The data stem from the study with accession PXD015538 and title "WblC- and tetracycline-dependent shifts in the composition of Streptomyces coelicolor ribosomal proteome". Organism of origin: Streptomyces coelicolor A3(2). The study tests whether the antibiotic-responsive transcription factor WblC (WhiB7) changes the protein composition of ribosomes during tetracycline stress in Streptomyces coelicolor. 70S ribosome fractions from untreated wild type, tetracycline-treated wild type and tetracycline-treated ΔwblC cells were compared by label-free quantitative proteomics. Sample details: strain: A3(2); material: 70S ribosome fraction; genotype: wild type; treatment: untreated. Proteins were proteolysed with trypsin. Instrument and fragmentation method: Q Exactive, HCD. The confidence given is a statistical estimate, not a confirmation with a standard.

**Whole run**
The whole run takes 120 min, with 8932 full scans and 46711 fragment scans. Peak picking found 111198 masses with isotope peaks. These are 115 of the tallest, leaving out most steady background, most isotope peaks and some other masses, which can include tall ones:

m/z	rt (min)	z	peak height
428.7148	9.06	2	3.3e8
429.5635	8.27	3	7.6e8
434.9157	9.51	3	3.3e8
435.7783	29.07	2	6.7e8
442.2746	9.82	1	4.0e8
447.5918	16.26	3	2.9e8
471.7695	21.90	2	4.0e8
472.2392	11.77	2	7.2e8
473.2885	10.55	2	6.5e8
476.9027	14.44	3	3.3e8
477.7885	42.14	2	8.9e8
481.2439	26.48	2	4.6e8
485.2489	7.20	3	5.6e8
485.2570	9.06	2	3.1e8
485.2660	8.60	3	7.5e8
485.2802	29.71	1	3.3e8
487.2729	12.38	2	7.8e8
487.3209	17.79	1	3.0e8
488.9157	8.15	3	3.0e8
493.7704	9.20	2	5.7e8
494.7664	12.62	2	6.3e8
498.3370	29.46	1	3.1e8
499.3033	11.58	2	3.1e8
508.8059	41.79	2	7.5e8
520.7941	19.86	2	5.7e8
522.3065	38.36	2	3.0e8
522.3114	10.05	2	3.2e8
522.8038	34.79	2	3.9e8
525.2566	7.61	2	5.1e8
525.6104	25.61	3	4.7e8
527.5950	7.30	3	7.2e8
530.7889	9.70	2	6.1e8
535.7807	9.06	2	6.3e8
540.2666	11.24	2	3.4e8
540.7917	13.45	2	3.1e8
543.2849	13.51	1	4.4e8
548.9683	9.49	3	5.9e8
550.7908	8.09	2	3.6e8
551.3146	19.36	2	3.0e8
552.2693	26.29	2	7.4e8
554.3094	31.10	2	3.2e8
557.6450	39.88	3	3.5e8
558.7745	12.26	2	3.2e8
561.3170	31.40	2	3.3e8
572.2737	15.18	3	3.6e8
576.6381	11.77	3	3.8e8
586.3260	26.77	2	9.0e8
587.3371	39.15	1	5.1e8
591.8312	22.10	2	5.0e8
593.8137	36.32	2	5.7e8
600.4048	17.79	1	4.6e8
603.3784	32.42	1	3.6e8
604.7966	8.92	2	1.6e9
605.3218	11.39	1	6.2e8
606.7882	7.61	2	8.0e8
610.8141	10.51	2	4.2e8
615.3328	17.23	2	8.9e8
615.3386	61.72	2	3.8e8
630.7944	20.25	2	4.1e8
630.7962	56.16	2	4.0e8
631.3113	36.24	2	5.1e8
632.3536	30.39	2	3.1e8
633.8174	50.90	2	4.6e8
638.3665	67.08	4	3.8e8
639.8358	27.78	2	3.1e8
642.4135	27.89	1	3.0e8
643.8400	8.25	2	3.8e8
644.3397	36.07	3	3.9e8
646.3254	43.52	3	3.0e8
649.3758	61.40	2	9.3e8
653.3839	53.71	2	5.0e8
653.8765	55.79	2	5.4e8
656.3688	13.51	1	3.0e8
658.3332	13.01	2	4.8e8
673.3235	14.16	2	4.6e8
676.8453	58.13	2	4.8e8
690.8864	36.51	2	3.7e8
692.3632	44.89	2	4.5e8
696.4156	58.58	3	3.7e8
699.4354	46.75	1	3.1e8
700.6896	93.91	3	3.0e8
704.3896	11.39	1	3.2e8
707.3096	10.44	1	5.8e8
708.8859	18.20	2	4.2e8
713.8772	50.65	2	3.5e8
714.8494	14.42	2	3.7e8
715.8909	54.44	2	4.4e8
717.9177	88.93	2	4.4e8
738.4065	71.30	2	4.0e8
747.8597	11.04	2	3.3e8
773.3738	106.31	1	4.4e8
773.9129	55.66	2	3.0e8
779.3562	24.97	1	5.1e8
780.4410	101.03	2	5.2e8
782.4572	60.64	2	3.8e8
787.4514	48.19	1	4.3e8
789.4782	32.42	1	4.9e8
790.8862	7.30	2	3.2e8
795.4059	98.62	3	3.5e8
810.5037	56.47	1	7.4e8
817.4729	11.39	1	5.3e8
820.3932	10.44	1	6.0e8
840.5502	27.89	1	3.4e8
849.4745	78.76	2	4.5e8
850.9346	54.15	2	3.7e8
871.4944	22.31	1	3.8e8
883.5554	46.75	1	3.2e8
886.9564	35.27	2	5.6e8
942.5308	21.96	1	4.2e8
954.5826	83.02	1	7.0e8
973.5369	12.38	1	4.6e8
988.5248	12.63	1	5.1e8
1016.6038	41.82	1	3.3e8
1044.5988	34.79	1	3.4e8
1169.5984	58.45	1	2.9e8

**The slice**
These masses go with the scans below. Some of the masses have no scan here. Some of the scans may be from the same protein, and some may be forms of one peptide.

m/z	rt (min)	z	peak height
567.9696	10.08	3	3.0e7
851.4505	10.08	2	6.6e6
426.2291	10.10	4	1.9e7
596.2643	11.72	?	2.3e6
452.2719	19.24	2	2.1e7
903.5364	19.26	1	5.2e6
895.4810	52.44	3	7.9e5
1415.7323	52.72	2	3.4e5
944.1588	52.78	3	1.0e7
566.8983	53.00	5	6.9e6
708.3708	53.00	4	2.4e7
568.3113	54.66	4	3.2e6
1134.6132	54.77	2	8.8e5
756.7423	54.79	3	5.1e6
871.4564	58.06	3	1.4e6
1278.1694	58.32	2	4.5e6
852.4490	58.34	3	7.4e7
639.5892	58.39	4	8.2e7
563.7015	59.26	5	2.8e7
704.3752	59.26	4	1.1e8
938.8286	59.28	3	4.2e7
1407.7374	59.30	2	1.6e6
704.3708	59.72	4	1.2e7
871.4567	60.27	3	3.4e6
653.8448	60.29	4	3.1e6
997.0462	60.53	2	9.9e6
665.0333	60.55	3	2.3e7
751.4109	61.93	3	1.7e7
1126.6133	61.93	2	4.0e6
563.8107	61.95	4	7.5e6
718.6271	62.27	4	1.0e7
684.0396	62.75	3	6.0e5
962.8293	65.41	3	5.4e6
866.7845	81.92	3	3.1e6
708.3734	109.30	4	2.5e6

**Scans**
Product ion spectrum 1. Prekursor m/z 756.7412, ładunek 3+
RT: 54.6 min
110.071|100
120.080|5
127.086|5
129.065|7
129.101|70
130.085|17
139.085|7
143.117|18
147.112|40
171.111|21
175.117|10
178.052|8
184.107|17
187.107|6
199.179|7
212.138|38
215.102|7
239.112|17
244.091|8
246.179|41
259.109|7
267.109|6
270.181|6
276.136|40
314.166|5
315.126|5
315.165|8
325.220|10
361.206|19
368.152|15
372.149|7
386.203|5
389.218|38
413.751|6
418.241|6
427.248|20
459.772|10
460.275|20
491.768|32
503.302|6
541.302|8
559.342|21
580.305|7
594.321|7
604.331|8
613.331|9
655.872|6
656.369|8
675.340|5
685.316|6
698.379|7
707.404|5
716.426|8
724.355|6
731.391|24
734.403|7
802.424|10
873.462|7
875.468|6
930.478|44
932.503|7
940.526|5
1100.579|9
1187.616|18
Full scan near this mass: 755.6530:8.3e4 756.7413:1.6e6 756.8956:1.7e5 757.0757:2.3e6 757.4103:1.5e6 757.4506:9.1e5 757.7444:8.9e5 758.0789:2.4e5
Candidate: M[+15.9949]KIILTHEVSGLGAAGDVVDVK
Confidence: 99%
Protein: Large ribosomal subunit protein bL9 (rplI, Q9X8U5)
What each peak is:
* 110.071 = H immonium
* 129.065 = int(GA)
* 129.101 = y1-18
* 130.085 = y1-17
* 143.117 = int(GL-28)
* 147.112 = y1
* 171.111 = int(GL)
* 187.107 = int(VS)
* 212.138 = b2-64
* 215.102 = int(DV)
* 239.112 = int(TH)
* 244.091 = int(AGD)
* 246.179 = y2
* 259.109 = b2-17
* 276.136 = b2
* 314.166 = int(DVV)
* 315.126 = int(AAGD)
* 315.165 = int(SGLG)
* 325.220 = b3-64
* 361.206 = y3
* 368.152 = int(THE)
* 389.218 = b3
* 418.241 = b7-18^2
* 427.248 = b7^2
* 460.275 = y4
* 491.768 = b8^2
* 541.302 = b9^2
* 559.342 = y5
* 594.321 = y13^2
* 604.331 = b11-18^2
* 613.331 = b11^2
* 698.379 = b13^2
* 716.426 = b6
* 731.391 = y7
* 802.424 = y8
* 873.462 = y9
* 930.478 = y10
* 1100.579 = y12
* 1187.616 = y13

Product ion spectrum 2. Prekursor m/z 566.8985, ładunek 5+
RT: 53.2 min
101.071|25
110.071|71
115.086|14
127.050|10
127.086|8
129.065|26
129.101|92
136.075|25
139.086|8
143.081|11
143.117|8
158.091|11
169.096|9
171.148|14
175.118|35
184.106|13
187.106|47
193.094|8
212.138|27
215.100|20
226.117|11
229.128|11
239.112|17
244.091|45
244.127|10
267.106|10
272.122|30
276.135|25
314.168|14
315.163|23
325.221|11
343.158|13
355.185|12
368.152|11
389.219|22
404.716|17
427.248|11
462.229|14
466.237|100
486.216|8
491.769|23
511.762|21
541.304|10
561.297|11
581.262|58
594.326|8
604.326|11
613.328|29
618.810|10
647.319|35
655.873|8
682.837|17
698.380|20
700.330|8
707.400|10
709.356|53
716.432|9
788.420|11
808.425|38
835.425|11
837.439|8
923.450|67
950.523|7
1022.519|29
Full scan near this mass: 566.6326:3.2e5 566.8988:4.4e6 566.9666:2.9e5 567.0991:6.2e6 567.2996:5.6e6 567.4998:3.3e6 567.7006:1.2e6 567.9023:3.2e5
Compared with scan 1, the neutral mass is about 562.25 Da heavier. Shared peaks include scan 1's b2, b3, b6, b7^2, b8^2, b9^2, b11^2 and b13^2. Shifted by that mass: that scan's y1 to 709.356 (y6 here), y2 to 808.425 (y7 here), y3 to 923.450 (y8 here), y4 to 1022.519 (y9 here).
Candidate: M[+15.9949]KIILTHEVSGLGAAGDVVDVKDGYAR
Confidence: 98%
Protein: Large ribosomal subunit protein bL9 (rplI, Q9X8U5)
What each peak is:
* 101.071 = int(GA-28)
* 110.071 = H immonium
* 115.086 = int(AA-28)
* 129.065 = int(GA)
* 136.075 = Y immonium
* 143.081 = int(AA)
* 158.091 = y1-17
* 169.096 = int(VS-18)
* 175.118 = y1
* 187.106 = int(VS)
* 212.138 = b2-64
* 215.100 = int(DV)
* 229.128 = y2-17
* 239.112 = int(TH)
* 244.091 = int(AGD)
* 244.127 = int(KD)
* 267.106 = int(HE)
* 272.122 = int(GDV)
* 276.135 = b2
* 314.168 = int(DVV)
* 315.163 = int(SGLG)
* 325.221 = b3-64
* 343.158 = int(AGDV)
* 355.185 = y6^2
* 368.152 = int(THE)
* 389.219 = b3
* 404.716 = y7^2
* 427.248 = b7^2
* 462.229 = y8^2
* 466.237 = y4
* 491.769 = b8^2
* 511.762 = y9^2
* 541.304 = b9^2
* 561.297 = y10^2
* 581.262 = y5
* 604.326 = b11-18^2
* 613.328 = b11^2
* 618.810 = y11^2
* 647.319 = y12^2
* 682.837 = y13^2
* 698.380 = b13^2
* 709.356 = y6
* 716.432 = b6
* 808.425 = y7
* 923.450 = y8
* 1022.519 = y9

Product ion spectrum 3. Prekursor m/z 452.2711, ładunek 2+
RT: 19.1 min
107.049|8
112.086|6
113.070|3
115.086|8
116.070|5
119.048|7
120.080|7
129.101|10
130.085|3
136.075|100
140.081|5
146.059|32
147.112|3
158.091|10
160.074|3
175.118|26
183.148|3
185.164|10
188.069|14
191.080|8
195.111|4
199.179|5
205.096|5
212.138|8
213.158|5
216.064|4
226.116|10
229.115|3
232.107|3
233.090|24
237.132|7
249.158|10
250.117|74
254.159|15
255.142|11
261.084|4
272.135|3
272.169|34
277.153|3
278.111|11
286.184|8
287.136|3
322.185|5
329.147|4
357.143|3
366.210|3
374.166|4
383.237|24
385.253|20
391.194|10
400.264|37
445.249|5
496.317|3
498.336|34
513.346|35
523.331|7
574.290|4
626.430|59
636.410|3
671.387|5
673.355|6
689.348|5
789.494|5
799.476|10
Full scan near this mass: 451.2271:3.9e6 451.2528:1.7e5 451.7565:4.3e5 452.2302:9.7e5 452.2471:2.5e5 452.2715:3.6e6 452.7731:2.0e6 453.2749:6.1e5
Candidate: NYLIPRK
Confidence: 99%
Protein: Large ribosomal subunit protein bL9 (rplI, Q9X8U5)
What each peak is:
* 112.086 = R-17 immonium
* 129.101 = y1-18
* 130.085 = y1-17
* 136.075 = Y immonium
* 147.112 = y1
* 249.158 = int(YL-28)
* 250.117 = a2
* 254.159 = int(PR)
* 261.084 = b2-17
* 277.153 = int(YL)
* 278.111 = b2
* 286.184 = y2-17
* 374.166 = b3-17
* 383.237 = y3-17
* 391.194 = b3
* 400.264 = y3
* 496.317 = y4-17
* 513.346 = y4
* 626.430 = y5
* 789.494 = y6

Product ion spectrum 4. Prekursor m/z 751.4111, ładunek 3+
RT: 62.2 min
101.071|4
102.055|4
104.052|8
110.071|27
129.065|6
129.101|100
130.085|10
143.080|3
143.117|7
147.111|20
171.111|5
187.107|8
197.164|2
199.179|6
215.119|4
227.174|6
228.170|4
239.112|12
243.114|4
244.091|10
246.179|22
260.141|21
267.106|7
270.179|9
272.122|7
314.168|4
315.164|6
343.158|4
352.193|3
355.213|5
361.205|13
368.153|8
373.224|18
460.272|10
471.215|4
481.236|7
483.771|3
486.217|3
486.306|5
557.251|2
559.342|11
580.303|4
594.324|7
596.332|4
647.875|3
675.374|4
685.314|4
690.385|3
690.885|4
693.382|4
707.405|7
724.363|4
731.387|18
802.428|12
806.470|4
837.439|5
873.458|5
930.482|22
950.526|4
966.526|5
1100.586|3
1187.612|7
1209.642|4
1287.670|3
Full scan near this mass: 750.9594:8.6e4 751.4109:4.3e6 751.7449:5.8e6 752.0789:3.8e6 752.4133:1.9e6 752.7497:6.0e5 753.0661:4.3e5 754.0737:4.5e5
Against scan 1, the neutral mass is about 15.99 Da lighter. The peaks in common include scan 1's y4, y5, y7, y8, y9, y10, y12 and y13. Shifted by that mass, divided by the ion's charge: that scan's b2 to 260.141, b3 to 373.224, b8^2 to 483.771, b13^2 to 690.385.
Candidate: MKIILTHEVSGLGAAGDVVDVK
Confidence: 99%
Protein: Large ribosomal subunit protein bL9 (rplI, Q9X8U5)
What each peak is:
* 101.071 = int(GA-28)
* 102.055 = E immonium
* 104.052 = M immonium
* 110.071 = H immonium
* 129.065 = int(GA)
* 129.101 = y1-18
* 130.085 = y1-17
* 143.080 = int(AA)
* 143.117 = int(GL-28)
* 147.111 = y1
* 171.111 = int(GL)
* 187.107 = int(VS)
* 199.179 = int(II-28)
* 227.174 = int(II)
* 228.170 = y2-18
* 239.112 = int(TH)
* 243.114 = b2-17
* 244.091 = int(AGD)
* 246.179 = y2
* 260.141 = b2
* 267.106 = int(HE)
* 272.122 = int(GDV)
* 314.168 = int(DVV)
* 315.164 = int(SGLG)
* 343.158 = int(AGDV)
* 352.193 = int(LTH)
* 355.213 = b3-18
* 361.205 = y3
* 368.153 = int(THE)
* 373.224 = b3
* 460.272 = y4
* 481.236 = int(LTHE)
* 483.771 = b8^2
* 486.306 = b4
* 559.342 = y5
* 596.332 = b11-18^2
* 690.385 = b13^2
* 690.885 = b13^2 iso1
* 731.387 = y7
* 802.428 = y8
* 873.458 = y9
* 930.482 = y10
* 966.526 = b8
* 1100.586 = y12
* 1187.612 = y13

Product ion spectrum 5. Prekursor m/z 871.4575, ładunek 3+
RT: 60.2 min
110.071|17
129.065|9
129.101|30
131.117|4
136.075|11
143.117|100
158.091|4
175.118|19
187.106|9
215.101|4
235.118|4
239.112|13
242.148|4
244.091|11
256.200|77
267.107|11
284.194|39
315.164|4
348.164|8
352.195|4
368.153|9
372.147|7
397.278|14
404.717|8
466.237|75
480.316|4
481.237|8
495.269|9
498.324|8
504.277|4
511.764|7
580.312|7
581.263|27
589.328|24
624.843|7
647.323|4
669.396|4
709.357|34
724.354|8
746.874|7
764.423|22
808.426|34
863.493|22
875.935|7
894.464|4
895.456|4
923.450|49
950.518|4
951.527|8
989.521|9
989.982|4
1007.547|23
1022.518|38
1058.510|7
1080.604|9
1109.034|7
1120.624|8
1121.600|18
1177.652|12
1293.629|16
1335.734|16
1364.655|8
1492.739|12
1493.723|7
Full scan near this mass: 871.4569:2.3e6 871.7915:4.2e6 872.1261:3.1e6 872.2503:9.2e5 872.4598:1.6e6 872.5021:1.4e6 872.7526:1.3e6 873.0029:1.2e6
Against scan 2, this peptide measures about 218.11 Da lighter. The peaks in common include scan 2's y5, y6, y7, y7^2, y8, y9, y9^2 and y12^2. Shifted by that mass, divided by the ion's charge: scan 2's b6 to 498.324 (b4 here), b11^2 to 504.277 (b9^2 here), b13^2 to 589.328 (b11^2 here).
Candidate: [+57.0215]-IILTHEVSGLGAAGDVVDVKDGYAR
Confidence: 75%
Protein: Large ribosomal subunit protein bL9 (rplI, Q9X8U5), if the peptide is right
What each peak is:
* 110.071 = H immonium
* 129.065 = int(GA)
* 136.075 = Y immonium
* 143.117 = a1
* 158.091 = y1-17
* 175.118 = y1
* 187.106 = int(VS)
* 215.101 = int(DV)
* 239.112 = int(TH)
* 242.148 = int(LGA)
* 244.091 = int(AGD)
* 256.200 = a2
* 267.107 = int(HE)
* 284.194 = b2
* 315.164 = int(SGLG)
* 352.195 = int(LTH)
* 368.153 = int(THE)
* 397.278 = b3
* 404.717 = y7^2
* 466.237 = y4
* 480.316 = b4-18
* 481.237 = int(LTHE)
* 495.269 = b9-18^2
* 498.324 = b4
* 504.277 = b9^2
* 511.764 = y9^2
* 581.263 = y5
* 589.328 = b11^2
* 624.843 = b12^2
* 647.323 = y12^2
* 709.357 = y6
* 746.874 = y15^2
* 764.423 = b6
* 808.426 = y7
* 863.493 = b7
* 923.450 = y8
* 950.518 = b8
* 989.521 = b9-18
* 1007.547 = b9
* 1022.518 = y9
* 1120.624 = b10
* 1121.600 = y10
* 1177.652 = b11
* 1293.629 = y12
* 1364.655 = y13
* 1492.739 = y15

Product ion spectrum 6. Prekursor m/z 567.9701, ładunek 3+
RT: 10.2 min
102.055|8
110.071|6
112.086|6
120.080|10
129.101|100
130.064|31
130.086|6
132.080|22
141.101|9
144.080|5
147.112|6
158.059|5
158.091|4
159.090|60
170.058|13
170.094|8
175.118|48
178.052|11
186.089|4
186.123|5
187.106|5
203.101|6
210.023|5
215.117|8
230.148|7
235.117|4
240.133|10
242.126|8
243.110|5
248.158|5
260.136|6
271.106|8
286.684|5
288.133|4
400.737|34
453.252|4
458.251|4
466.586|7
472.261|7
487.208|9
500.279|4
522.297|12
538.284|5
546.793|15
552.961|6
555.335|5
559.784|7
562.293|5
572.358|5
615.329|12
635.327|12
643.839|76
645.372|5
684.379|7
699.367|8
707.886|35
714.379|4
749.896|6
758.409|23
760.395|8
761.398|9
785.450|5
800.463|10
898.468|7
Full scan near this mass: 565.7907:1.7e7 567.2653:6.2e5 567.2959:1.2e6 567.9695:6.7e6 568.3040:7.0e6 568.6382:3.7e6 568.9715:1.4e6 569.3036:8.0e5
Candidate: WTKGGEKDVEQIRR
Confidence: 99%
Protein: Large ribosomal subunit protein bL9 (rplI, Q9X8U5)
What each peak is:
* 102.055 = E immonium
* 112.086 = R-17 immonium
* 158.091 = y1-17
* 159.090 = W immonium
* 175.118 = y1
* 186.123 = int(KG)
* 230.148 = int(TK)
* 260.136 = a2
* 286.684 = y4^2
* 288.133 = b2
* 400.737 = y6^2
* 458.251 = y7^2
* 472.261 = y12^3
* 522.297 = y8^2
* 555.335 = y4-17
* 562.293 = precursor-17^3
* 572.358 = y4
* 615.329 = y10^2
* 635.327 = y11-17^2
* 643.839 = y11^2
* 684.379 = y5-17
* 699.367 = y12-17^2
* 707.886 = y12^2
* 749.896 = y13-17^2
* 758.409 = y13^2
* 800.463 = y6
* 898.468 = y7-17

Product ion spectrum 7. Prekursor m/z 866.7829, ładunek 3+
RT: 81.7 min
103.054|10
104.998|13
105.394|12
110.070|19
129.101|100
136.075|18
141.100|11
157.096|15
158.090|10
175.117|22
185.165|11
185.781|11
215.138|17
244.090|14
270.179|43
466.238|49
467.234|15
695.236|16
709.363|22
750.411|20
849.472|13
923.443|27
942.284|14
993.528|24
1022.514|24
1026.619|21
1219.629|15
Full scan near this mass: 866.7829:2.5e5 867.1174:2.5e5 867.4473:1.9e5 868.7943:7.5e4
Candidate: [+43.0058]-IILTHEVSGLGAAGDVVDVKDGYAR
Confidence: 40%
Protein: Large ribosomal subunit protein bL9 (rplI, Q9X8U5), if the peptide is right
What each peak is:
* 110.070 = H immonium
* 129.101 = a1
* 136.075 = Y immonium
* 157.096 = b1
* 158.090 = y1-17
* 175.117 = y1
* 215.138 = int(LT)
* 244.090 = int(AGD)
* 270.179 = b2
* 466.238 = y4
* 709.363 = y6
* 750.411 = b6
* 849.472 = b7
* 923.443 = y8
* 993.528 = b9
* 1022.514 = y9

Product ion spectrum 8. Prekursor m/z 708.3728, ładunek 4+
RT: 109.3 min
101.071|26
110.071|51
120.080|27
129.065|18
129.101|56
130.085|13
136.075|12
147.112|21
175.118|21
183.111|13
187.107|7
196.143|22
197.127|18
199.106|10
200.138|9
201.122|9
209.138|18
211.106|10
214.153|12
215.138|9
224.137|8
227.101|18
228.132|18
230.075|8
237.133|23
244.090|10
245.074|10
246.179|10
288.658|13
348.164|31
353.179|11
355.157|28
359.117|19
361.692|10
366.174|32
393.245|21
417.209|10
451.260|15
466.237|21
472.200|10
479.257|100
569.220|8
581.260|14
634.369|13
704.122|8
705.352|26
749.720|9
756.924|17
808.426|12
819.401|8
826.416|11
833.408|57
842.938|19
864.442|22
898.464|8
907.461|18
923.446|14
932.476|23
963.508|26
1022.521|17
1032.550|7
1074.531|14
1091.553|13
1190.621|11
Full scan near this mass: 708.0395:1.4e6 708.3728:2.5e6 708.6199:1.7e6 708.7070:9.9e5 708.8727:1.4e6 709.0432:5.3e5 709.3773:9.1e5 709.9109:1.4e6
The same neutral mass as scan 2, at another charge, but 56 min later. The peaks in common include that scan's y1, y4, y5, y7, y8 and y9.
Candidate: M[+15.9949]KIILTHEVSGLGAAGDVVDVKDGYAR
Confidence: 60%
Protein: Large ribosomal subunit protein bL9 (rplI, Q9X8U5), if the peptide is right
What each peak is:
* 110.071 = H immonium
* 136.075 = Y immonium
* 175.118 = y1
* 466.237 = y4
* 581.260 = y5
* 704.122 = precursor-17^4
* 808.426 = y7
* 923.446 = y8
* 1022.521 = y9

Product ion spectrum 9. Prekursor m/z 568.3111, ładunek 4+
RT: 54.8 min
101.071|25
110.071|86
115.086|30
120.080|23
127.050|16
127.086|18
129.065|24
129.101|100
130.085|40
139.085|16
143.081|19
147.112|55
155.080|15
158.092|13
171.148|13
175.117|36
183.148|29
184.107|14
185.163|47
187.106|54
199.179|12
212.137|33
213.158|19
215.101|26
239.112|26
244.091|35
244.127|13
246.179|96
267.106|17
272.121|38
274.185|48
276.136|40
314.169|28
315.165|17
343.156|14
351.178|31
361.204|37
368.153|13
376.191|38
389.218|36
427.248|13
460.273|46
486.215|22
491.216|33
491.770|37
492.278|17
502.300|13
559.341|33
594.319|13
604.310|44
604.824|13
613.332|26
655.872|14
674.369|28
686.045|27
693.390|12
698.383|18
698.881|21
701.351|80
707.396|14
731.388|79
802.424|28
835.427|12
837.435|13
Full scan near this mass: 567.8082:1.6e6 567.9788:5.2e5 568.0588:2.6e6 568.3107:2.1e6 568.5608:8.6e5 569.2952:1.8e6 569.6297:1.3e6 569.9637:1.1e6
Candidate: M[+15.9949]KIILTHEVSGLGAAGDVVDVK via the M+2 peak
Confidence: 99%
Protein: Large ribosomal subunit protein bL9 (rplI, Q9X8U5)
What each peak is:
* 110.071 = H immonium
* 129.101 = y1-18
* 130.085 = y1-17
* 147.112 = y1
* 212.137 = b2-64
* 244.091 = int(AGD)
* 244.127 = int(VSG)
* 246.179 = y2
* 272.121 = int(GDV)
* 276.136 = b2
* 314.169 = int(DVV)
* 315.165 = int(SGLG)
* 343.156 = int(AGDV)
* 361.204 = y3
* 368.153 = int(THE)
* 389.218 = b3
* 427.248 = b7^2
* 460.273 = y4
* 491.770 = b8^2
* 502.300 = b4
* 559.341 = y5
* 613.332 = b11^2
* 674.369 = y6
* 698.383 = b13^2
* 698.881 = b13^2 iso1
* 731.388 = y7
* 802.424 = y8

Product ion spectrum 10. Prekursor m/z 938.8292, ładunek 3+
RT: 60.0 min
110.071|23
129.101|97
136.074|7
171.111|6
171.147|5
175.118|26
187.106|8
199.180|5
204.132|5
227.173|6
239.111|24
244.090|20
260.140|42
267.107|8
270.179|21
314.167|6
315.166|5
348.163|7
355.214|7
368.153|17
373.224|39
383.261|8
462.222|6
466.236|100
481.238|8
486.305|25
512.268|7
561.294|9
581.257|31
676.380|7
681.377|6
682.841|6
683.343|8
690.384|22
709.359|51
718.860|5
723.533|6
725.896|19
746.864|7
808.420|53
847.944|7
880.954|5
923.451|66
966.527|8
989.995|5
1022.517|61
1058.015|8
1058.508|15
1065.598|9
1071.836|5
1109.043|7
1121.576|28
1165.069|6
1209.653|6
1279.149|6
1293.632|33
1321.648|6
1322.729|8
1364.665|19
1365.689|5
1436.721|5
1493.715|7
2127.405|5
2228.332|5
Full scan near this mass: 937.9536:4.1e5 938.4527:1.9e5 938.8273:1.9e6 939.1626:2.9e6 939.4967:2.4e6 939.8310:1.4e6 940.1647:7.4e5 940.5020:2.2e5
Compared with scan 2, this peptide measures about 15.99 Da lighter. The peaks in common include scan 2's y5, y6, y7, y8, y8^2, y9, y10^2 and y13^2. Shifted by that mass, divided by the ion's charge: that scan's b2 to 260.140, b3 to 373.224, b13^2 to 690.384.
Candidate: MKIILTHEVSGLGAAGDVVDVKDGYAR
Confidence: 99%
Protein: Large ribosomal subunit protein bL9 (rplI, Q9X8U5)
What each peak is:
* 110.071 = H immonium
* 136.074 = Y immonium
* 171.111 = int(GL)
* 175.118 = y1
* 187.106 = int(VS)
* 199.180 = int(II-28)
* 227.173 = int(II)
* 239.111 = int(TH)
* 244.090 = int(AGD)
* 260.140 = b2
* 267.107 = int(HE)
* 314.167 = int(DVV)
* 355.214 = b3-18
* 368.153 = int(THE)
* 373.224 = b3
* 462.222 = y8^2
* 466.236 = y4
* 481.238 = int(LTHE)
* 486.305 = b4
* 561.294 = y10^2
* 581.257 = y5
* 681.377 = b13-18^2
* 682.841 = y13^2
* 683.343 = y13^2 iso1
* 690.384 = b13^2
* 709.359 = y6
* 725.896 = b14^2
* 746.864 = y15^2
* 808.420 = y7
* 923.451 = y8
* 966.527 = b8
* 1022.517 = y9
* 1058.015 = y21^2
* 1058.508 = y21^2 iso1
* 1065.598 = b9
* 1121.576 = y10
* 1165.069 = y23^2
* 1209.653 = b11
* 1293.632 = y12
* 1322.729 = b12
* 1364.665 = y13

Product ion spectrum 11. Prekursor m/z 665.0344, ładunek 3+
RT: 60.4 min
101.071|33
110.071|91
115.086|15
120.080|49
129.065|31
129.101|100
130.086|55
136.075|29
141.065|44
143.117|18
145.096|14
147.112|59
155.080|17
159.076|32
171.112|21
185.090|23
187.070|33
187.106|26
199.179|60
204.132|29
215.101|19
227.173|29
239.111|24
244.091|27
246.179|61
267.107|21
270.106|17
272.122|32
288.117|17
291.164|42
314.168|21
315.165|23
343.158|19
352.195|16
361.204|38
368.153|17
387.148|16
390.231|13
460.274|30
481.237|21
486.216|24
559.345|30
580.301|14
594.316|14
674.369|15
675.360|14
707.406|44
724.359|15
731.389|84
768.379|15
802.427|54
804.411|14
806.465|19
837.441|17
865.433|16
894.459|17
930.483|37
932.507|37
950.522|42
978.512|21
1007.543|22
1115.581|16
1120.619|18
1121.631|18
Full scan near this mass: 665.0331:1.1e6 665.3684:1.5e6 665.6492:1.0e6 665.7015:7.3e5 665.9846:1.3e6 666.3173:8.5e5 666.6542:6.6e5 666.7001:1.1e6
Relative to scan 4, this peptide measures about 259.13 Da lighter. Shared peaks include that scan's y1, y2, y3, y4, y5, y7, y8 and y10. Moved by the same mass: that scan's b4 to 227.173 (b2 here), b8 to 707.406 (b6 here).
Candidate: IILTHEVSGLGAAGDVVDVK
Confidence: 99%
Protein: Large ribosomal subunit protein bL9 (rplI, Q9X8U5)
What each peak is:
* 101.071 = int(GA-28)
* 110.071 = H immonium
* 129.065 = int(GA)
* 129.101 = y1-18
* 130.086 = y1-17
* 143.117 = int(GL-28)
* 147.112 = y1
* 171.112 = int(GL)
* 187.106 = int(VS)
* 199.179 = a2
* 215.101 = int(DV)
* 227.173 = b2
* 239.111 = int(TH)
* 244.091 = int(AGD)
* 246.179 = y2
* 267.107 = int(HE)
* 272.122 = int(GDV)
* 314.168 = int(DVV)
* 315.165 = int(SGLG)
* 343.158 = int(AGDV)
* 352.195 = int(LTH)
* 361.204 = y3
* 368.153 = int(THE)
* 460.274 = y4
* 481.237 = int(LTHE)
* 559.345 = y5
* 594.316 = y13^2
* 674.369 = y6
* 707.406 = b6
* 731.389 = y7
* 768.379 = y16-17^2
* 802.427 = y8
* 806.465 = b7
* 930.483 = y10
* 932.507 = b9-18
* 950.522 = b9
* 1120.619 = b11
* 1121.631 = b11 iso1
Probably mixed in: ADTTADAYAHIQEAFVSGK (3+, m/z 665.65): b2 187.070, y2 204.132, b3 288.117, y3 291.164, y4 390.231, y8 865.433, y10 1115.581

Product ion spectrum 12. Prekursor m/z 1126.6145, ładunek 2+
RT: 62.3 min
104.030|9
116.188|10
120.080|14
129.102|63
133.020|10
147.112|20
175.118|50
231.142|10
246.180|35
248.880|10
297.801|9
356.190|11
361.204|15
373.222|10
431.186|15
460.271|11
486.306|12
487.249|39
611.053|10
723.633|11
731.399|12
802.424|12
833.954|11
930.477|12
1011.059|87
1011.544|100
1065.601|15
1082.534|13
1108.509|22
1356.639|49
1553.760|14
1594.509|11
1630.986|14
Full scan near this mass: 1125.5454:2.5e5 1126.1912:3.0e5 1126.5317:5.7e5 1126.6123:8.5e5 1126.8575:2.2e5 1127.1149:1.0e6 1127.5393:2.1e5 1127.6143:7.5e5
The same neutral mass as scan 4, in a different charge state and at about the same time. Recurring here: scan 4's b3, b4, y1, y2, y3, y4, y8 and y10.
Candidate: MKIILTHEVSGLGAAGDVVDVK
Confidence: 90%
Protein: Large ribosomal subunit protein bL9 (rplI, Q9X8U5)
What each peak is:
* 129.102 = y1-18
* 147.112 = y1
* 246.180 = y2
* 356.190 = b3-17
* 361.204 = y3
* 373.222 = b3
* 460.271 = y4
* 486.306 = b4
* 802.424 = y8
* 930.477 = y10
* 1065.601 = b9

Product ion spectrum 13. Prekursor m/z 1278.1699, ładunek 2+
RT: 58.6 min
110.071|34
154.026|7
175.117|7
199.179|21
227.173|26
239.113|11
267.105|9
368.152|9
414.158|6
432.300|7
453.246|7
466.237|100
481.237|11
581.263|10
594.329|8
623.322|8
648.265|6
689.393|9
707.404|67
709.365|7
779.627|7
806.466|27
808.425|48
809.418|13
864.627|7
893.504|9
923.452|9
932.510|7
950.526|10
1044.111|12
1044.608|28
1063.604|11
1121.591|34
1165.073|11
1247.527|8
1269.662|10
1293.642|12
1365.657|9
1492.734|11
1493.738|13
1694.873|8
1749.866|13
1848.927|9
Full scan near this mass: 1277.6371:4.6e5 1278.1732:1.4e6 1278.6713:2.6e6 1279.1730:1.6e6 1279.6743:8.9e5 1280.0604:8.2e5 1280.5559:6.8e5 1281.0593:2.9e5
Compared with scan 10, the neutral mass is about 259.14 Da lighter. The peaks in common include scan 10's y4, y5, y6, y7, y8, y10, y12 and y23^2. Moved by the same mass: scan 10's b9 to 806.466 (b7 here), b11 to 950.526 (b9 here), b12 to 1063.604 (b10 here).
Candidate: IILTHEVSGLGAAGDVVDVKDGYAR
Confidence: 99%
Protein: Large ribosomal subunit protein bL9 (rplI, Q9X8U5)
What each peak is:
* 110.071 = H immonium
* 175.117 = y1
* 199.179 = a2
* 227.173 = b2
* 239.113 = int(TH)
* 267.105 = int(HE)
* 368.152 = int(THE)
* 466.237 = y4
* 481.237 = int(LTHE)
* 581.263 = y5
* 689.393 = b6-18
* 707.404 = b6
* 709.365 = y6
* 806.466 = b7
* 808.425 = y7
* 893.504 = b8
* 923.452 = y8
* 932.510 = b9-18
* 950.526 = b9
* 1063.604 = b10
* 1121.591 = y10
* 1165.073 = y23^2
* 1269.662 = precursor-17^2
* 1293.642 = y12
* 1492.734 = y15
* 1493.738 = y15 iso1
* 1749.866 = y18
* 1848.927 = y19

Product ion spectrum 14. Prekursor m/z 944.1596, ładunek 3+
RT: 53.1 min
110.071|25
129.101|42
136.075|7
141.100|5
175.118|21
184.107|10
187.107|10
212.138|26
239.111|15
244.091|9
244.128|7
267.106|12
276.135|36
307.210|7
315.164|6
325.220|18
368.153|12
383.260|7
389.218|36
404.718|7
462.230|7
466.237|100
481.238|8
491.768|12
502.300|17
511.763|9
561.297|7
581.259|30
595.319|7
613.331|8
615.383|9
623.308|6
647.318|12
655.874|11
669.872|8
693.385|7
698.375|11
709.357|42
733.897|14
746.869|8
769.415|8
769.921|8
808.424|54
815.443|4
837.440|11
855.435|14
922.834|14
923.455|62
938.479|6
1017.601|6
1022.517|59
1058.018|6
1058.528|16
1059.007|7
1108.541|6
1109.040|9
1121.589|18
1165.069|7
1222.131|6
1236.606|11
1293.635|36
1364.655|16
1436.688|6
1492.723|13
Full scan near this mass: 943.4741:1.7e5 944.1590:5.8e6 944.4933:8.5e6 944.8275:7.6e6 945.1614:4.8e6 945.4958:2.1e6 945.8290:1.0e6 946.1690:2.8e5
The same neutral mass as scan 2, at another charge and at about the same time. Recurring here: that scan's y7, y7^2, y8, y8^2, y9, y9^2, y10^2 and y12^2.
Candidate: M[+15.9949]KIILTHEVSGLGAAGDVVDVKDGYAR
Confidence: 99%
Protein: Large ribosomal subunit protein bL9 (rplI, Q9X8U5)
What each peak is:
* 110.071 = H immonium
* 136.075 = Y immonium
* 175.118 = y1
* 187.107 = int(VS)
* 212.138 = b2-64
* 239.111 = int(TH)
* 244.091 = int(AGD)
* 244.128 = int(KD)
* 267.106 = int(HE)
* 276.135 = b2
* 315.164 = int(SGLG)
* 325.220 = b3-64
* 368.153 = int(THE)
* 389.218 = b3
* 404.718 = y7^2
* 462.230 = y8^2
* 466.237 = y4
* 481.238 = int(LTHE)
* 491.768 = b8^2
* 502.300 = b4
* 511.763 = y9^2
* 561.297 = y10^2
* 581.259 = y5
* 613.331 = b11^2
* 615.383 = b5
* 647.318 = y12^2
* 669.872 = b12^2
* 698.375 = b13^2
* 709.357 = y6
* 733.897 = b14^2
* 746.869 = y15^2
* 769.415 = b15^2
* 769.921 = b15^2 iso1
* 808.424 = y7
* 855.435 = b17^2
* 923.455 = y8
* 938.479 = precursor-17^3
* 1017.601 = b9-64
* 1022.517 = y9
* 1058.018 = y21^2
* 1058.528 = y21^2 iso1
* 1108.541 = y22^2
* 1109.040 = y22^2 iso1
* 1121.589 = y10
* 1165.069 = y23^2
* 1236.606 = y11
* 1293.635 = y12
* 1364.655 = y13
* 1492.723 = y15

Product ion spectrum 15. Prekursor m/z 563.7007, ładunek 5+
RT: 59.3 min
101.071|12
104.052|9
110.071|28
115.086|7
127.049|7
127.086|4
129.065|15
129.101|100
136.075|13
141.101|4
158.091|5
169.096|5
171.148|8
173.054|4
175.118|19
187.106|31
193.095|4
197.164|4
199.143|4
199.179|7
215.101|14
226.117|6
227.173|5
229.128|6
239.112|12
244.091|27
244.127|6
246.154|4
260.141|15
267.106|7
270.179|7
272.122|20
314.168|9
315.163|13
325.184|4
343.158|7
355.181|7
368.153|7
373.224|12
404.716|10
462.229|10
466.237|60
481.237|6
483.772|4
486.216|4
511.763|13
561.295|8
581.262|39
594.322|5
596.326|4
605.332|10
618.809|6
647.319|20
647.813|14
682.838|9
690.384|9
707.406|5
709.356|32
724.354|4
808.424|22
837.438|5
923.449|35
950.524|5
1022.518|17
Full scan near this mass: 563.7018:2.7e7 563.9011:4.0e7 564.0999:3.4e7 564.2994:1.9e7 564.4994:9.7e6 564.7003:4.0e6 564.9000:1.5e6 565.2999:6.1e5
The same neutral mass as scan 10, in a different charge state. Recurring here: scan 10's y5, y6, y7, y8, y8^2, y9, y10^2 and y13^2.
Candidate: MKIILTHEVSGLGAAGDVVDVKDGYAR
Confidence: 98%
Protein: Large ribosomal subunit protein bL9 (rplI, Q9X8U5)
What each peak is:
* 101.071 = int(GA-28)
* 104.052 = M immonium
* 110.071 = H immonium
* 129.065 = int(GA)
* 136.075 = Y immonium
* 158.091 = y1-17
* 169.096 = int(VS-18)
* 171.148 = int(VV-28)
* 173.054 = int(GD)
* 175.118 = y1
* 187.106 = int(VS)
* 199.143 = int(VV)
* 199.179 = int(II-28)
* 215.101 = int(DV)
* 227.173 = int(II)
* 229.128 = y2-17
* 239.112 = int(TH)
* 244.091 = int(AGD)
* 244.127 = int(KD)
* 246.154 = y2
* 260.141 = b2
* 267.106 = int(HE)
* 272.122 = int(GDV)
* 314.168 = int(DVV)
* 315.163 = int(SGLG)
* 343.158 = int(AGDV)
* 355.181 = y6^2
* 368.153 = int(THE)
* 373.224 = b3
* 404.716 = y7^2
* 462.229 = y8^2
* 466.237 = y4
* 481.237 = int(LTHE)
* 483.772 = b8^2
* 511.763 = y9^2
* 561.295 = y10^2
* 581.262 = y5
* 596.326 = b11-18^2
* 605.332 = b11^2
* 618.809 = y11^2
* 647.319 = y12^2
* 682.838 = y13^2
* 690.384 = b13^2
* 709.356 = y6
* 808.424 = y7
* 923.449 = y8
* 1022.518 = y9

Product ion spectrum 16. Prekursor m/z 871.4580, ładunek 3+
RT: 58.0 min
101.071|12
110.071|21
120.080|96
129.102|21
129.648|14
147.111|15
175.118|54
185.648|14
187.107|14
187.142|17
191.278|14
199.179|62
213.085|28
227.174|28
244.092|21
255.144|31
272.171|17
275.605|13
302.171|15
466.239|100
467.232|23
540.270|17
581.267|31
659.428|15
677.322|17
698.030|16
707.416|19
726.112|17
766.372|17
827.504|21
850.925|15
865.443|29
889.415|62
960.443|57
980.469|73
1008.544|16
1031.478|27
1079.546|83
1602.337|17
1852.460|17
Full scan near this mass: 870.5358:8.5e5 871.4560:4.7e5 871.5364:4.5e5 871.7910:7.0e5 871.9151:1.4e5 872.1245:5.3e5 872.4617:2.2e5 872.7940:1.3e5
Candidate: IILTHEVSGLGAAGDVVDVK[+57.0215]DGYAR
Confidence: 40%
Protein: Large ribosomal subunit protein bL9 (rplI, Q9X8U5), if the peptide is right
What each peak is:
* 110.071 = H immonium
* 175.118 = y1
* 187.107 = int(VS)
* 199.179 = a2
* 227.174 = b2
* 244.092 = int(AGD)
* 466.239 = y4
* 540.270 = y9^2
* 581.267 = y5
* 707.416 = b6
* 766.372 = y6
* 865.443 = y7
* 980.469 = y8
* 1079.546 = y9

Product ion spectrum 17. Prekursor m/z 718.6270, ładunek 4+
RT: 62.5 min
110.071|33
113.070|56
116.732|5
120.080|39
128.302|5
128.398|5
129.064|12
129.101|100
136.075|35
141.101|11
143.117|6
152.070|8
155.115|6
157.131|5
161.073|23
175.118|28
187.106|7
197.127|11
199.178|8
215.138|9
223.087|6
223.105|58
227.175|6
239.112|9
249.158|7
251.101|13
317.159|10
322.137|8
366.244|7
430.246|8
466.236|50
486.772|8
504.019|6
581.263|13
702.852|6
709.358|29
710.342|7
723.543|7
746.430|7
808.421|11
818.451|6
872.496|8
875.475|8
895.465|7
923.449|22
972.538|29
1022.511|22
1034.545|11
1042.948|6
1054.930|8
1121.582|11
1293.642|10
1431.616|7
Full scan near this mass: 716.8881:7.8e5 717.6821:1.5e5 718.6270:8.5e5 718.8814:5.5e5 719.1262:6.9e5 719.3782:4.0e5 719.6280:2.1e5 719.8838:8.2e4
Candidate: [+57.0215]-MKIILTHEVSGLGAAGDVVDVKDGYAR
Confidence: 15%
Alternative assignments: MK[+57.0215]IILTHEVSGLGAAGDVVDVKDGYAR (prob. 15%); M[+57.0215]KIILTHEVSGLGAAGDVVDVKDGYAR (prob. 10%)
The doubt is over which residue is modified.
Protein: Large ribosomal subunit protein bL9 (rplI, Q9X8U5), if the peptide is right
What each peak is (top candidate):
* 110.071 = H immonium
* 136.075 = Y immonium
* 161.073 = a1
* 175.118 = y1
* 317.159 = b2
* 430.246 = b3
* 466.236 = y4
* 581.263 = y5
* 709.358 = y6
* 808.421 = y7
* 818.451 = b16^2
* 923.449 = y8
* 1022.511 = y9
* 1121.582 = y10
* 1293.642 = y12

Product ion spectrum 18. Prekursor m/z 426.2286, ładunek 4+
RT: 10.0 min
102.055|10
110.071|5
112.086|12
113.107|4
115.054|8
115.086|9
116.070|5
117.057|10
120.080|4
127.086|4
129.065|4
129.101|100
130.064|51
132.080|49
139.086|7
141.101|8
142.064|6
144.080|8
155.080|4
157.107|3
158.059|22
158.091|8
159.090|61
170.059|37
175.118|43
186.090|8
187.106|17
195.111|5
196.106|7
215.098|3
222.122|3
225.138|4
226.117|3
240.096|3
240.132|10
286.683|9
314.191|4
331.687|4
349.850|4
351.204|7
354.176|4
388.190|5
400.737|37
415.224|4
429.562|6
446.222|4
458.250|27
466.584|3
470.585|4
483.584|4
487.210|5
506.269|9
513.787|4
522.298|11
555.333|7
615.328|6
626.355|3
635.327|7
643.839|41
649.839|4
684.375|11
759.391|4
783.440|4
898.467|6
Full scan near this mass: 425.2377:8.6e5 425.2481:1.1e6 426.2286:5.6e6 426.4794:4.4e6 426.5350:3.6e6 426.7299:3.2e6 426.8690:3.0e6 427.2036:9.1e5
The same neutral mass as scan 6, at another charge and at about the same time. Recurring here: that scan's y1, y4^2, y6^2, y7^2, y8^2, y10^2 and y11^2.
Candidate: WTKGGEKDVEQIRR
Confidence: 99%
Protein: Large ribosomal subunit protein bL9 (rplI, Q9X8U5)
What each peak is:
* 102.055 = E immonium
* 112.086 = R-17 immonium
* 157.107 = y1-18
* 158.091 = y1-17
* 159.090 = W immonium
* 175.118 = y1
* 286.683 = y4^2
* 314.191 = y2-17
* 351.204 = y5^2
* 400.737 = y6^2
* 429.562 = y11^3
* 458.250 = y7^2
* 513.787 = y8-17^2
* 522.298 = y8^2
* 555.333 = y4-17
* 615.328 = y10^2
* 635.327 = y11-17^2
* 643.839 = y11^2
* 684.375 = y5-17
* 783.440 = y6-17
* 898.467 = y7-17

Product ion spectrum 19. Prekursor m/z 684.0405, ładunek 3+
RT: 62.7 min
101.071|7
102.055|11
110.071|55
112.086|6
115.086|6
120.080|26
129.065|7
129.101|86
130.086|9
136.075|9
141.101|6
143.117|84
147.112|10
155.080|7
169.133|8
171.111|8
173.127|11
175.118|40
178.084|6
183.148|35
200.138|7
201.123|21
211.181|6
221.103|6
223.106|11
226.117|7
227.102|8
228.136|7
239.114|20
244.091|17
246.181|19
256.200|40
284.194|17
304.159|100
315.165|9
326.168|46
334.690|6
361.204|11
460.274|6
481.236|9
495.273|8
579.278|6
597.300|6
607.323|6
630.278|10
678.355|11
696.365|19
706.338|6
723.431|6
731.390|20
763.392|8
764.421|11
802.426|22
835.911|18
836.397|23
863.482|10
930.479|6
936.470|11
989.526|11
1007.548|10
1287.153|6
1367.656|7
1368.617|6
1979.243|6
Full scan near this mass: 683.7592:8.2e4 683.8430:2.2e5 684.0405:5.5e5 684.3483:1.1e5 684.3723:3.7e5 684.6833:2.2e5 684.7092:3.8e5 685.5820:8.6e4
Compared with scan 11, this peptide measures about 57.02 Da heavier. Recurring here: scan 11's y1, y2, y3, y4, y7, y8 and y10. Shifted by that mass: scan 11's b2 to 284.194, b6 to 764.421, b7 to 863.482, b9 to 1007.548.
Candidate: [+57.0215]-IILTHEVSGLGAAGDVVDVK
Confidence: 90%
Protein: Large ribosomal subunit protein bL9 (rplI, Q9X8U5)
What each peak is:
* 102.055 = E immonium
* 110.071 = H immonium
* 129.101 = y1-18
* 130.086 = y1-17
* 143.117 = a1
* 147.112 = y1
* 171.111 = b1
* 244.091 = int(AGD)
* 246.181 = y2
* 256.200 = a2
* 284.194 = b2
* 315.165 = int(SGLG)
* 361.204 = y3
* 460.274 = y4
* 481.236 = int(LTHE)
* 495.273 = b9-18^2
* 678.355 = precursor-17^3
* 731.390 = y7
* 764.421 = b6
* 802.426 = y8
* 863.482 = b7
* 930.479 = y10
* 989.526 = b9-18
* 1007.548 = b9

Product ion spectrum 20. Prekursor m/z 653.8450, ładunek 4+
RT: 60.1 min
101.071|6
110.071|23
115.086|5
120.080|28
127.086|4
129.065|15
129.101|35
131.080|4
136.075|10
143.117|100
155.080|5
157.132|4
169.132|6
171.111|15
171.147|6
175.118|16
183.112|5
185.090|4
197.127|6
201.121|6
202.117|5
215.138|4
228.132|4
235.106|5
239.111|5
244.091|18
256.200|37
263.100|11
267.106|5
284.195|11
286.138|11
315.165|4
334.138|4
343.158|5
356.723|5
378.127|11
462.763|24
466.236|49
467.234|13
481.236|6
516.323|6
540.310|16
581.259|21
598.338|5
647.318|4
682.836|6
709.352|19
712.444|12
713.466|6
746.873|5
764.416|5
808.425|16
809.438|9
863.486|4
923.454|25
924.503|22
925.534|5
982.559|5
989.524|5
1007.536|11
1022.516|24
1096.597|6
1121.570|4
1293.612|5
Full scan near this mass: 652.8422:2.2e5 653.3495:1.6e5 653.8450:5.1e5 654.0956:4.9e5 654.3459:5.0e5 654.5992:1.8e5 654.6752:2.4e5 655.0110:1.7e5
Relative to scan 13, the neutral mass is about 57.03 Da heavier. Recurring here: that scan's y1, y4, y5, y6, y7, y8 and y10. Shifted by that mass: scan 13's b2 to 284.195, b6 to 764.416, b7 to 863.486, b9 to 1007.536.
Candidate: [+57.0215]-IILTHEVSGLGAAGDVVDVKDGYAR
Confidence: 90%
Protein: Large ribosomal subunit protein bL9 (rplI, Q9X8U5)
What each peak is:
* 101.071 = int(GA-28)
* 110.071 = H immonium
* 129.065 = int(GA)
* 136.075 = Y immonium
* 143.117 = a1
* 171.111 = b1
* 175.118 = y1
* 197.127 = int(LT-18)
* 215.138 = int(LT)
* 228.132 = int(GLG)
* 235.106 = int(YA)
* 239.111 = int(TH)
* 244.091 = int(AGD)
* 256.200 = a2
* 267.106 = int(HE)
* 284.195 = b2
* 315.165 = int(SGLG)
* 343.158 = int(AGDV)
* 466.236 = y4
* 481.236 = int(LTHE)
* 581.259 = y5
* 647.318 = y12^2
* 682.836 = y13^2
* 709.352 = y6
* 746.873 = y15^2
* 764.416 = b6
* 808.425 = y7
* 863.486 = b7
* 923.454 = y8
* 989.524 = b9-18
* 1007.536 = b9
* 1022.516 = y9
* 1121.570 = y10
* 1293.612 = y12

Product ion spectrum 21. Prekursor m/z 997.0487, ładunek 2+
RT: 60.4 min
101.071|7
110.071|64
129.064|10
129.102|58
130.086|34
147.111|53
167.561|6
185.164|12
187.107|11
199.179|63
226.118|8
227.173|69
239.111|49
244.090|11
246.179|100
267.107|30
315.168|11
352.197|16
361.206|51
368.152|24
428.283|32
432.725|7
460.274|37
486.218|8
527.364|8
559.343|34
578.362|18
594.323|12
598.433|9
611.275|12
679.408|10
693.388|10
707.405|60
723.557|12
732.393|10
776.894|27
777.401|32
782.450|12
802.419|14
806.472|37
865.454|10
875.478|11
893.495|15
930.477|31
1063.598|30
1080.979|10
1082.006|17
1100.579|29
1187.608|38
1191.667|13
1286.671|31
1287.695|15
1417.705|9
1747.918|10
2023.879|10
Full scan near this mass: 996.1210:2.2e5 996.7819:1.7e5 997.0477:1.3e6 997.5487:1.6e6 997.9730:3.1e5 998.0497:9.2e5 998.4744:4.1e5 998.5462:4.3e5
The same neutral mass as scan 11, at another charge and at about the same time. The peaks in common include scan 11's y1, y2, y3, y4, y5, y8, y10 and y13^2.
Candidate: IILTHEVSGLGAAGDVVDVK
Confidence: 99%
Protein: Large ribosomal subunit protein bL9 (rplI, Q9X8U5)
What each peak is:
* 101.071 = int(GA-28)
* 110.071 = H immonium
* 129.064 = int(GA)
* 129.102 = y1-18
* 130.086 = y1-17
* 147.111 = y1
* 187.107 = int(VS)
* 199.179 = a2
* 227.173 = b2
* 239.111 = int(TH)
* 244.090 = int(AGD)
* 246.179 = y2
* 267.107 = int(HE)
* 352.197 = int(LTH)
* 361.206 = y3
* 368.152 = int(THE)
* 460.274 = y4
* 559.343 = y5
* 578.362 = b5
* 594.323 = y13^2
* 679.408 = a6
* 707.405 = b6
* 776.894 = y16^2
* 777.401 = y16^2 iso1
* 802.419 = y8
* 806.472 = b7
* 865.454 = b18-18^2
* 875.478 = b8-18
* 893.495 = b8
* 930.477 = y10
* 1063.598 = b10
* 1100.579 = y12
* 1187.608 = y13
* 1191.667 = b12
* 1286.671 = y14
* 1747.918 = b18

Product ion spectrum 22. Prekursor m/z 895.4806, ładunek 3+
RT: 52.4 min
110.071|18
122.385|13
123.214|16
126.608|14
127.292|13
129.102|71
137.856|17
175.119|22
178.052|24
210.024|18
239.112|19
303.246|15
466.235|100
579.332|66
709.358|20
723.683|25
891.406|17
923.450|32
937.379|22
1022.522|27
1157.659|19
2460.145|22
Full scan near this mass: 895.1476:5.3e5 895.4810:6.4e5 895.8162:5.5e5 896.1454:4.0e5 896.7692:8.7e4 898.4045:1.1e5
Candidate: KIILTHEVSGLGAAGDVVDVKDGYAR via the M+1 peak
Confidence: 60%
Protein: Large ribosomal subunit protein bL9 (rplI, Q9X8U5), if the peptide is right
What each peak is:
* 110.071 = H immonium
* 175.119 = y1
* 466.235 = y4
* 709.358 = y6
* 923.450 = y8
* 1022.522 = y9

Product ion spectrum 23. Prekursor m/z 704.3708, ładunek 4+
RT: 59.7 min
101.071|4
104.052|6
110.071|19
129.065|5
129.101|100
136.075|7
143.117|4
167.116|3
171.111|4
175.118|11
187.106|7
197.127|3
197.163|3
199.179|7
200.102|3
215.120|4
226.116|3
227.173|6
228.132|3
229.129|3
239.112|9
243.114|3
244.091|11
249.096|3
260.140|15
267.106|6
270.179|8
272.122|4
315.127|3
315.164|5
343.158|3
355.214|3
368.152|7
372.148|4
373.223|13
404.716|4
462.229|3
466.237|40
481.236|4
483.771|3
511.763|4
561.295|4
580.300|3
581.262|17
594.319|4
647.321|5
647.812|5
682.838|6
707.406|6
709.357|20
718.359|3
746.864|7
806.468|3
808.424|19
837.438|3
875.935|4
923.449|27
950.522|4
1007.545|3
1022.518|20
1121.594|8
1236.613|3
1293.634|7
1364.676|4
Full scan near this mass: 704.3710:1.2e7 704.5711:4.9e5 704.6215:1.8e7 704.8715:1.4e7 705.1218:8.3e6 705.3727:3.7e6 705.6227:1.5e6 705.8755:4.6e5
Same neutral mass as scan 10, at another charge and at about the same time. Recurring here: scan 10's y8^2, y9, y10, y10^2, y12, y13, y13^2 and y15^2.
Candidate: MKIILTHEVSGLGAAGDVVDVKDGYAR
Confidence: 99%
Protein: Large ribosomal subunit protein bL9 (rplI, Q9X8U5)
What each peak is:
* 101.071 = int(GA-28)
* 104.052 = M immonium
* 110.071 = H immonium
* 129.065 = int(GA)
* 136.075 = Y immonium
* 143.117 = int(GL-28)
* 171.111 = int(GL)
* 175.118 = y1
* 187.106 = int(VS)
* 199.179 = int(II-28)
* 200.102 = int(GAA)
* 227.173 = int(II)
* 228.132 = int(GLG)
* 229.129 = y2-17
* 239.112 = int(TH)
* 243.114 = b2-17
* 244.091 = int(AGD)
* 249.096 = int(HE-18)
* 260.140 = b2
* 267.106 = int(HE)
* 272.122 = int(GDV)
* 315.127 = int(AAGD)
* 315.164 = int(SGLG)
* 343.158 = int(AGDV)
* 355.214 = b3-18
* 368.152 = int(THE)
* 373.223 = b3
* 404.716 = y7^2
* 462.229 = y8^2
* 466.237 = y4
* 481.236 = int(LTHE)
* 483.771 = b8^2
* 511.763 = y9^2
* 561.295 = y10^2
* 581.262 = y5
* 647.321 = y12^2
* 682.838 = y13^2
* 709.357 = y6
* 718.359 = y14^2
* 746.864 = y15^2
* 808.424 = y7
* 923.449 = y8
* 1022.518 = y9
* 1121.594 = y10
* 1236.613 = y11
* 1293.634 = y12
* 1364.676 = y13

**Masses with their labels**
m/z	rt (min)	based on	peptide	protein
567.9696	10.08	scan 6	WTKGGEKDVEQIRR	rplI
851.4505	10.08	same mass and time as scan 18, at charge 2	WTKGGEKDVEQIRR	rplI
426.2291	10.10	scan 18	WTKGGEKDVEQIRR	rplI
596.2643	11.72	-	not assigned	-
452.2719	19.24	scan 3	NYLIPRK	rplI
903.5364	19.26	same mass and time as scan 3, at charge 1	NYLIPRK	rplI
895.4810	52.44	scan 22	KIILTHEVSGLGAAGDVVDVKDGYAR via the M+1 peak (uncertain)	rplI, if the peptide is right
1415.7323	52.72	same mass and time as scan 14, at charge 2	M[+15.9949]KIILTHEVSGLGAAGDVVDVKDGYAR	rplI
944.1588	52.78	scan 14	M[+15.9949]KIILTHEVSGLGAAGDVVDVKDGYAR	rplI
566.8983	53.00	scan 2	M[+15.9949]KIILTHEVSGLGAAGDVVDVKDGYAR	rplI
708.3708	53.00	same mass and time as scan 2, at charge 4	M[+15.9949]KIILTHEVSGLGAAGDVVDVKDGYAR	rplI
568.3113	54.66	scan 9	M[+15.9949]KIILTHEVSGLGAAGDVVDVK via the M+2 peak	rplI
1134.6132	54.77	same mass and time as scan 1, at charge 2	M[+15.9949]KIILTHEVSGLGAAGDVVDVK	rplI
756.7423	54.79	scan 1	M[+15.9949]KIILTHEVSGLGAAGDVVDVK	rplI
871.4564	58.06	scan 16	IILTHEVSGLGAAGDVVDVK[+57.0215]DGYAR (only a guess)	rplI, if the peptide is right
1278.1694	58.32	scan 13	IILTHEVSGLGAAGDVVDVKDGYAR	rplI
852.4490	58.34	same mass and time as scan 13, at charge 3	IILTHEVSGLGAAGDVVDVKDGYAR	rplI
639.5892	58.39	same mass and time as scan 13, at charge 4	IILTHEVSGLGAAGDVVDVKDGYAR	rplI
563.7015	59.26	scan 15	MKIILTHEVSGLGAAGDVVDVKDGYAR	rplI
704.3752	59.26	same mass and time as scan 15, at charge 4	MKIILTHEVSGLGAAGDVVDVKDGYAR	rplI
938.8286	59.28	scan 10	MKIILTHEVSGLGAAGDVVDVKDGYAR	rplI
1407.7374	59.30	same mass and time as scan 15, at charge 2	MKIILTHEVSGLGAAGDVVDVKDGYAR	rplI
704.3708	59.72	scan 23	MKIILTHEVSGLGAAGDVVDVKDGYAR	rplI
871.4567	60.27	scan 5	[+57.0215]-IILTHEVSGLGAAGDVVDVKDGYAR (uncertain)	rplI, if the peptide is right
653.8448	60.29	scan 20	[+57.0215]-IILTHEVSGLGAAGDVVDVKDGYAR	rplI
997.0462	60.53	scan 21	IILTHEVSGLGAAGDVVDVK	rplI
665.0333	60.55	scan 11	IILTHEVSGLGAAGDVVDVK	rplI
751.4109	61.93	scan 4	MKIILTHEVSGLGAAGDVVDVK	rplI
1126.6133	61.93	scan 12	MKIILTHEVSGLGAAGDVVDVK	rplI
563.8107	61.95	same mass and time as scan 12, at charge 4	MKIILTHEVSGLGAAGDVVDVK	rplI
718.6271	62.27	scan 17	[+57.0215]-MKIILTHEVSGLGAAGDVVDVKDGYAR (only a guess)	rplI, if the peptide is right
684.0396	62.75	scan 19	[+57.0215]-IILTHEVSGLGAAGDVVDVK	rplI
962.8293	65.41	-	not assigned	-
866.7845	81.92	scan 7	[+43.0058]-IILTHEVSGLGAAGDVVDVKDGYAR (only a guess)	rplI, if the peptide is right
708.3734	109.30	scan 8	M[+15.9949]KIILTHEVSGLGAAGDVVDVKDGYAR (uncertain)	rplI, if the peptide is right

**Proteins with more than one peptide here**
- Scans 1, 2, 3, 4, 6, 9, 10, 11, 12, 13, 14, 15, 18, 19, 20, 21 and 23: 6 peptides of Large ribosomal subunit protein bL9 (rplI, Q9X8U5). These scans cover residues 1-34 and 39-52 of its 148 residues. Scans 5, 7, 8, 16, 17 and 22 may belong here too.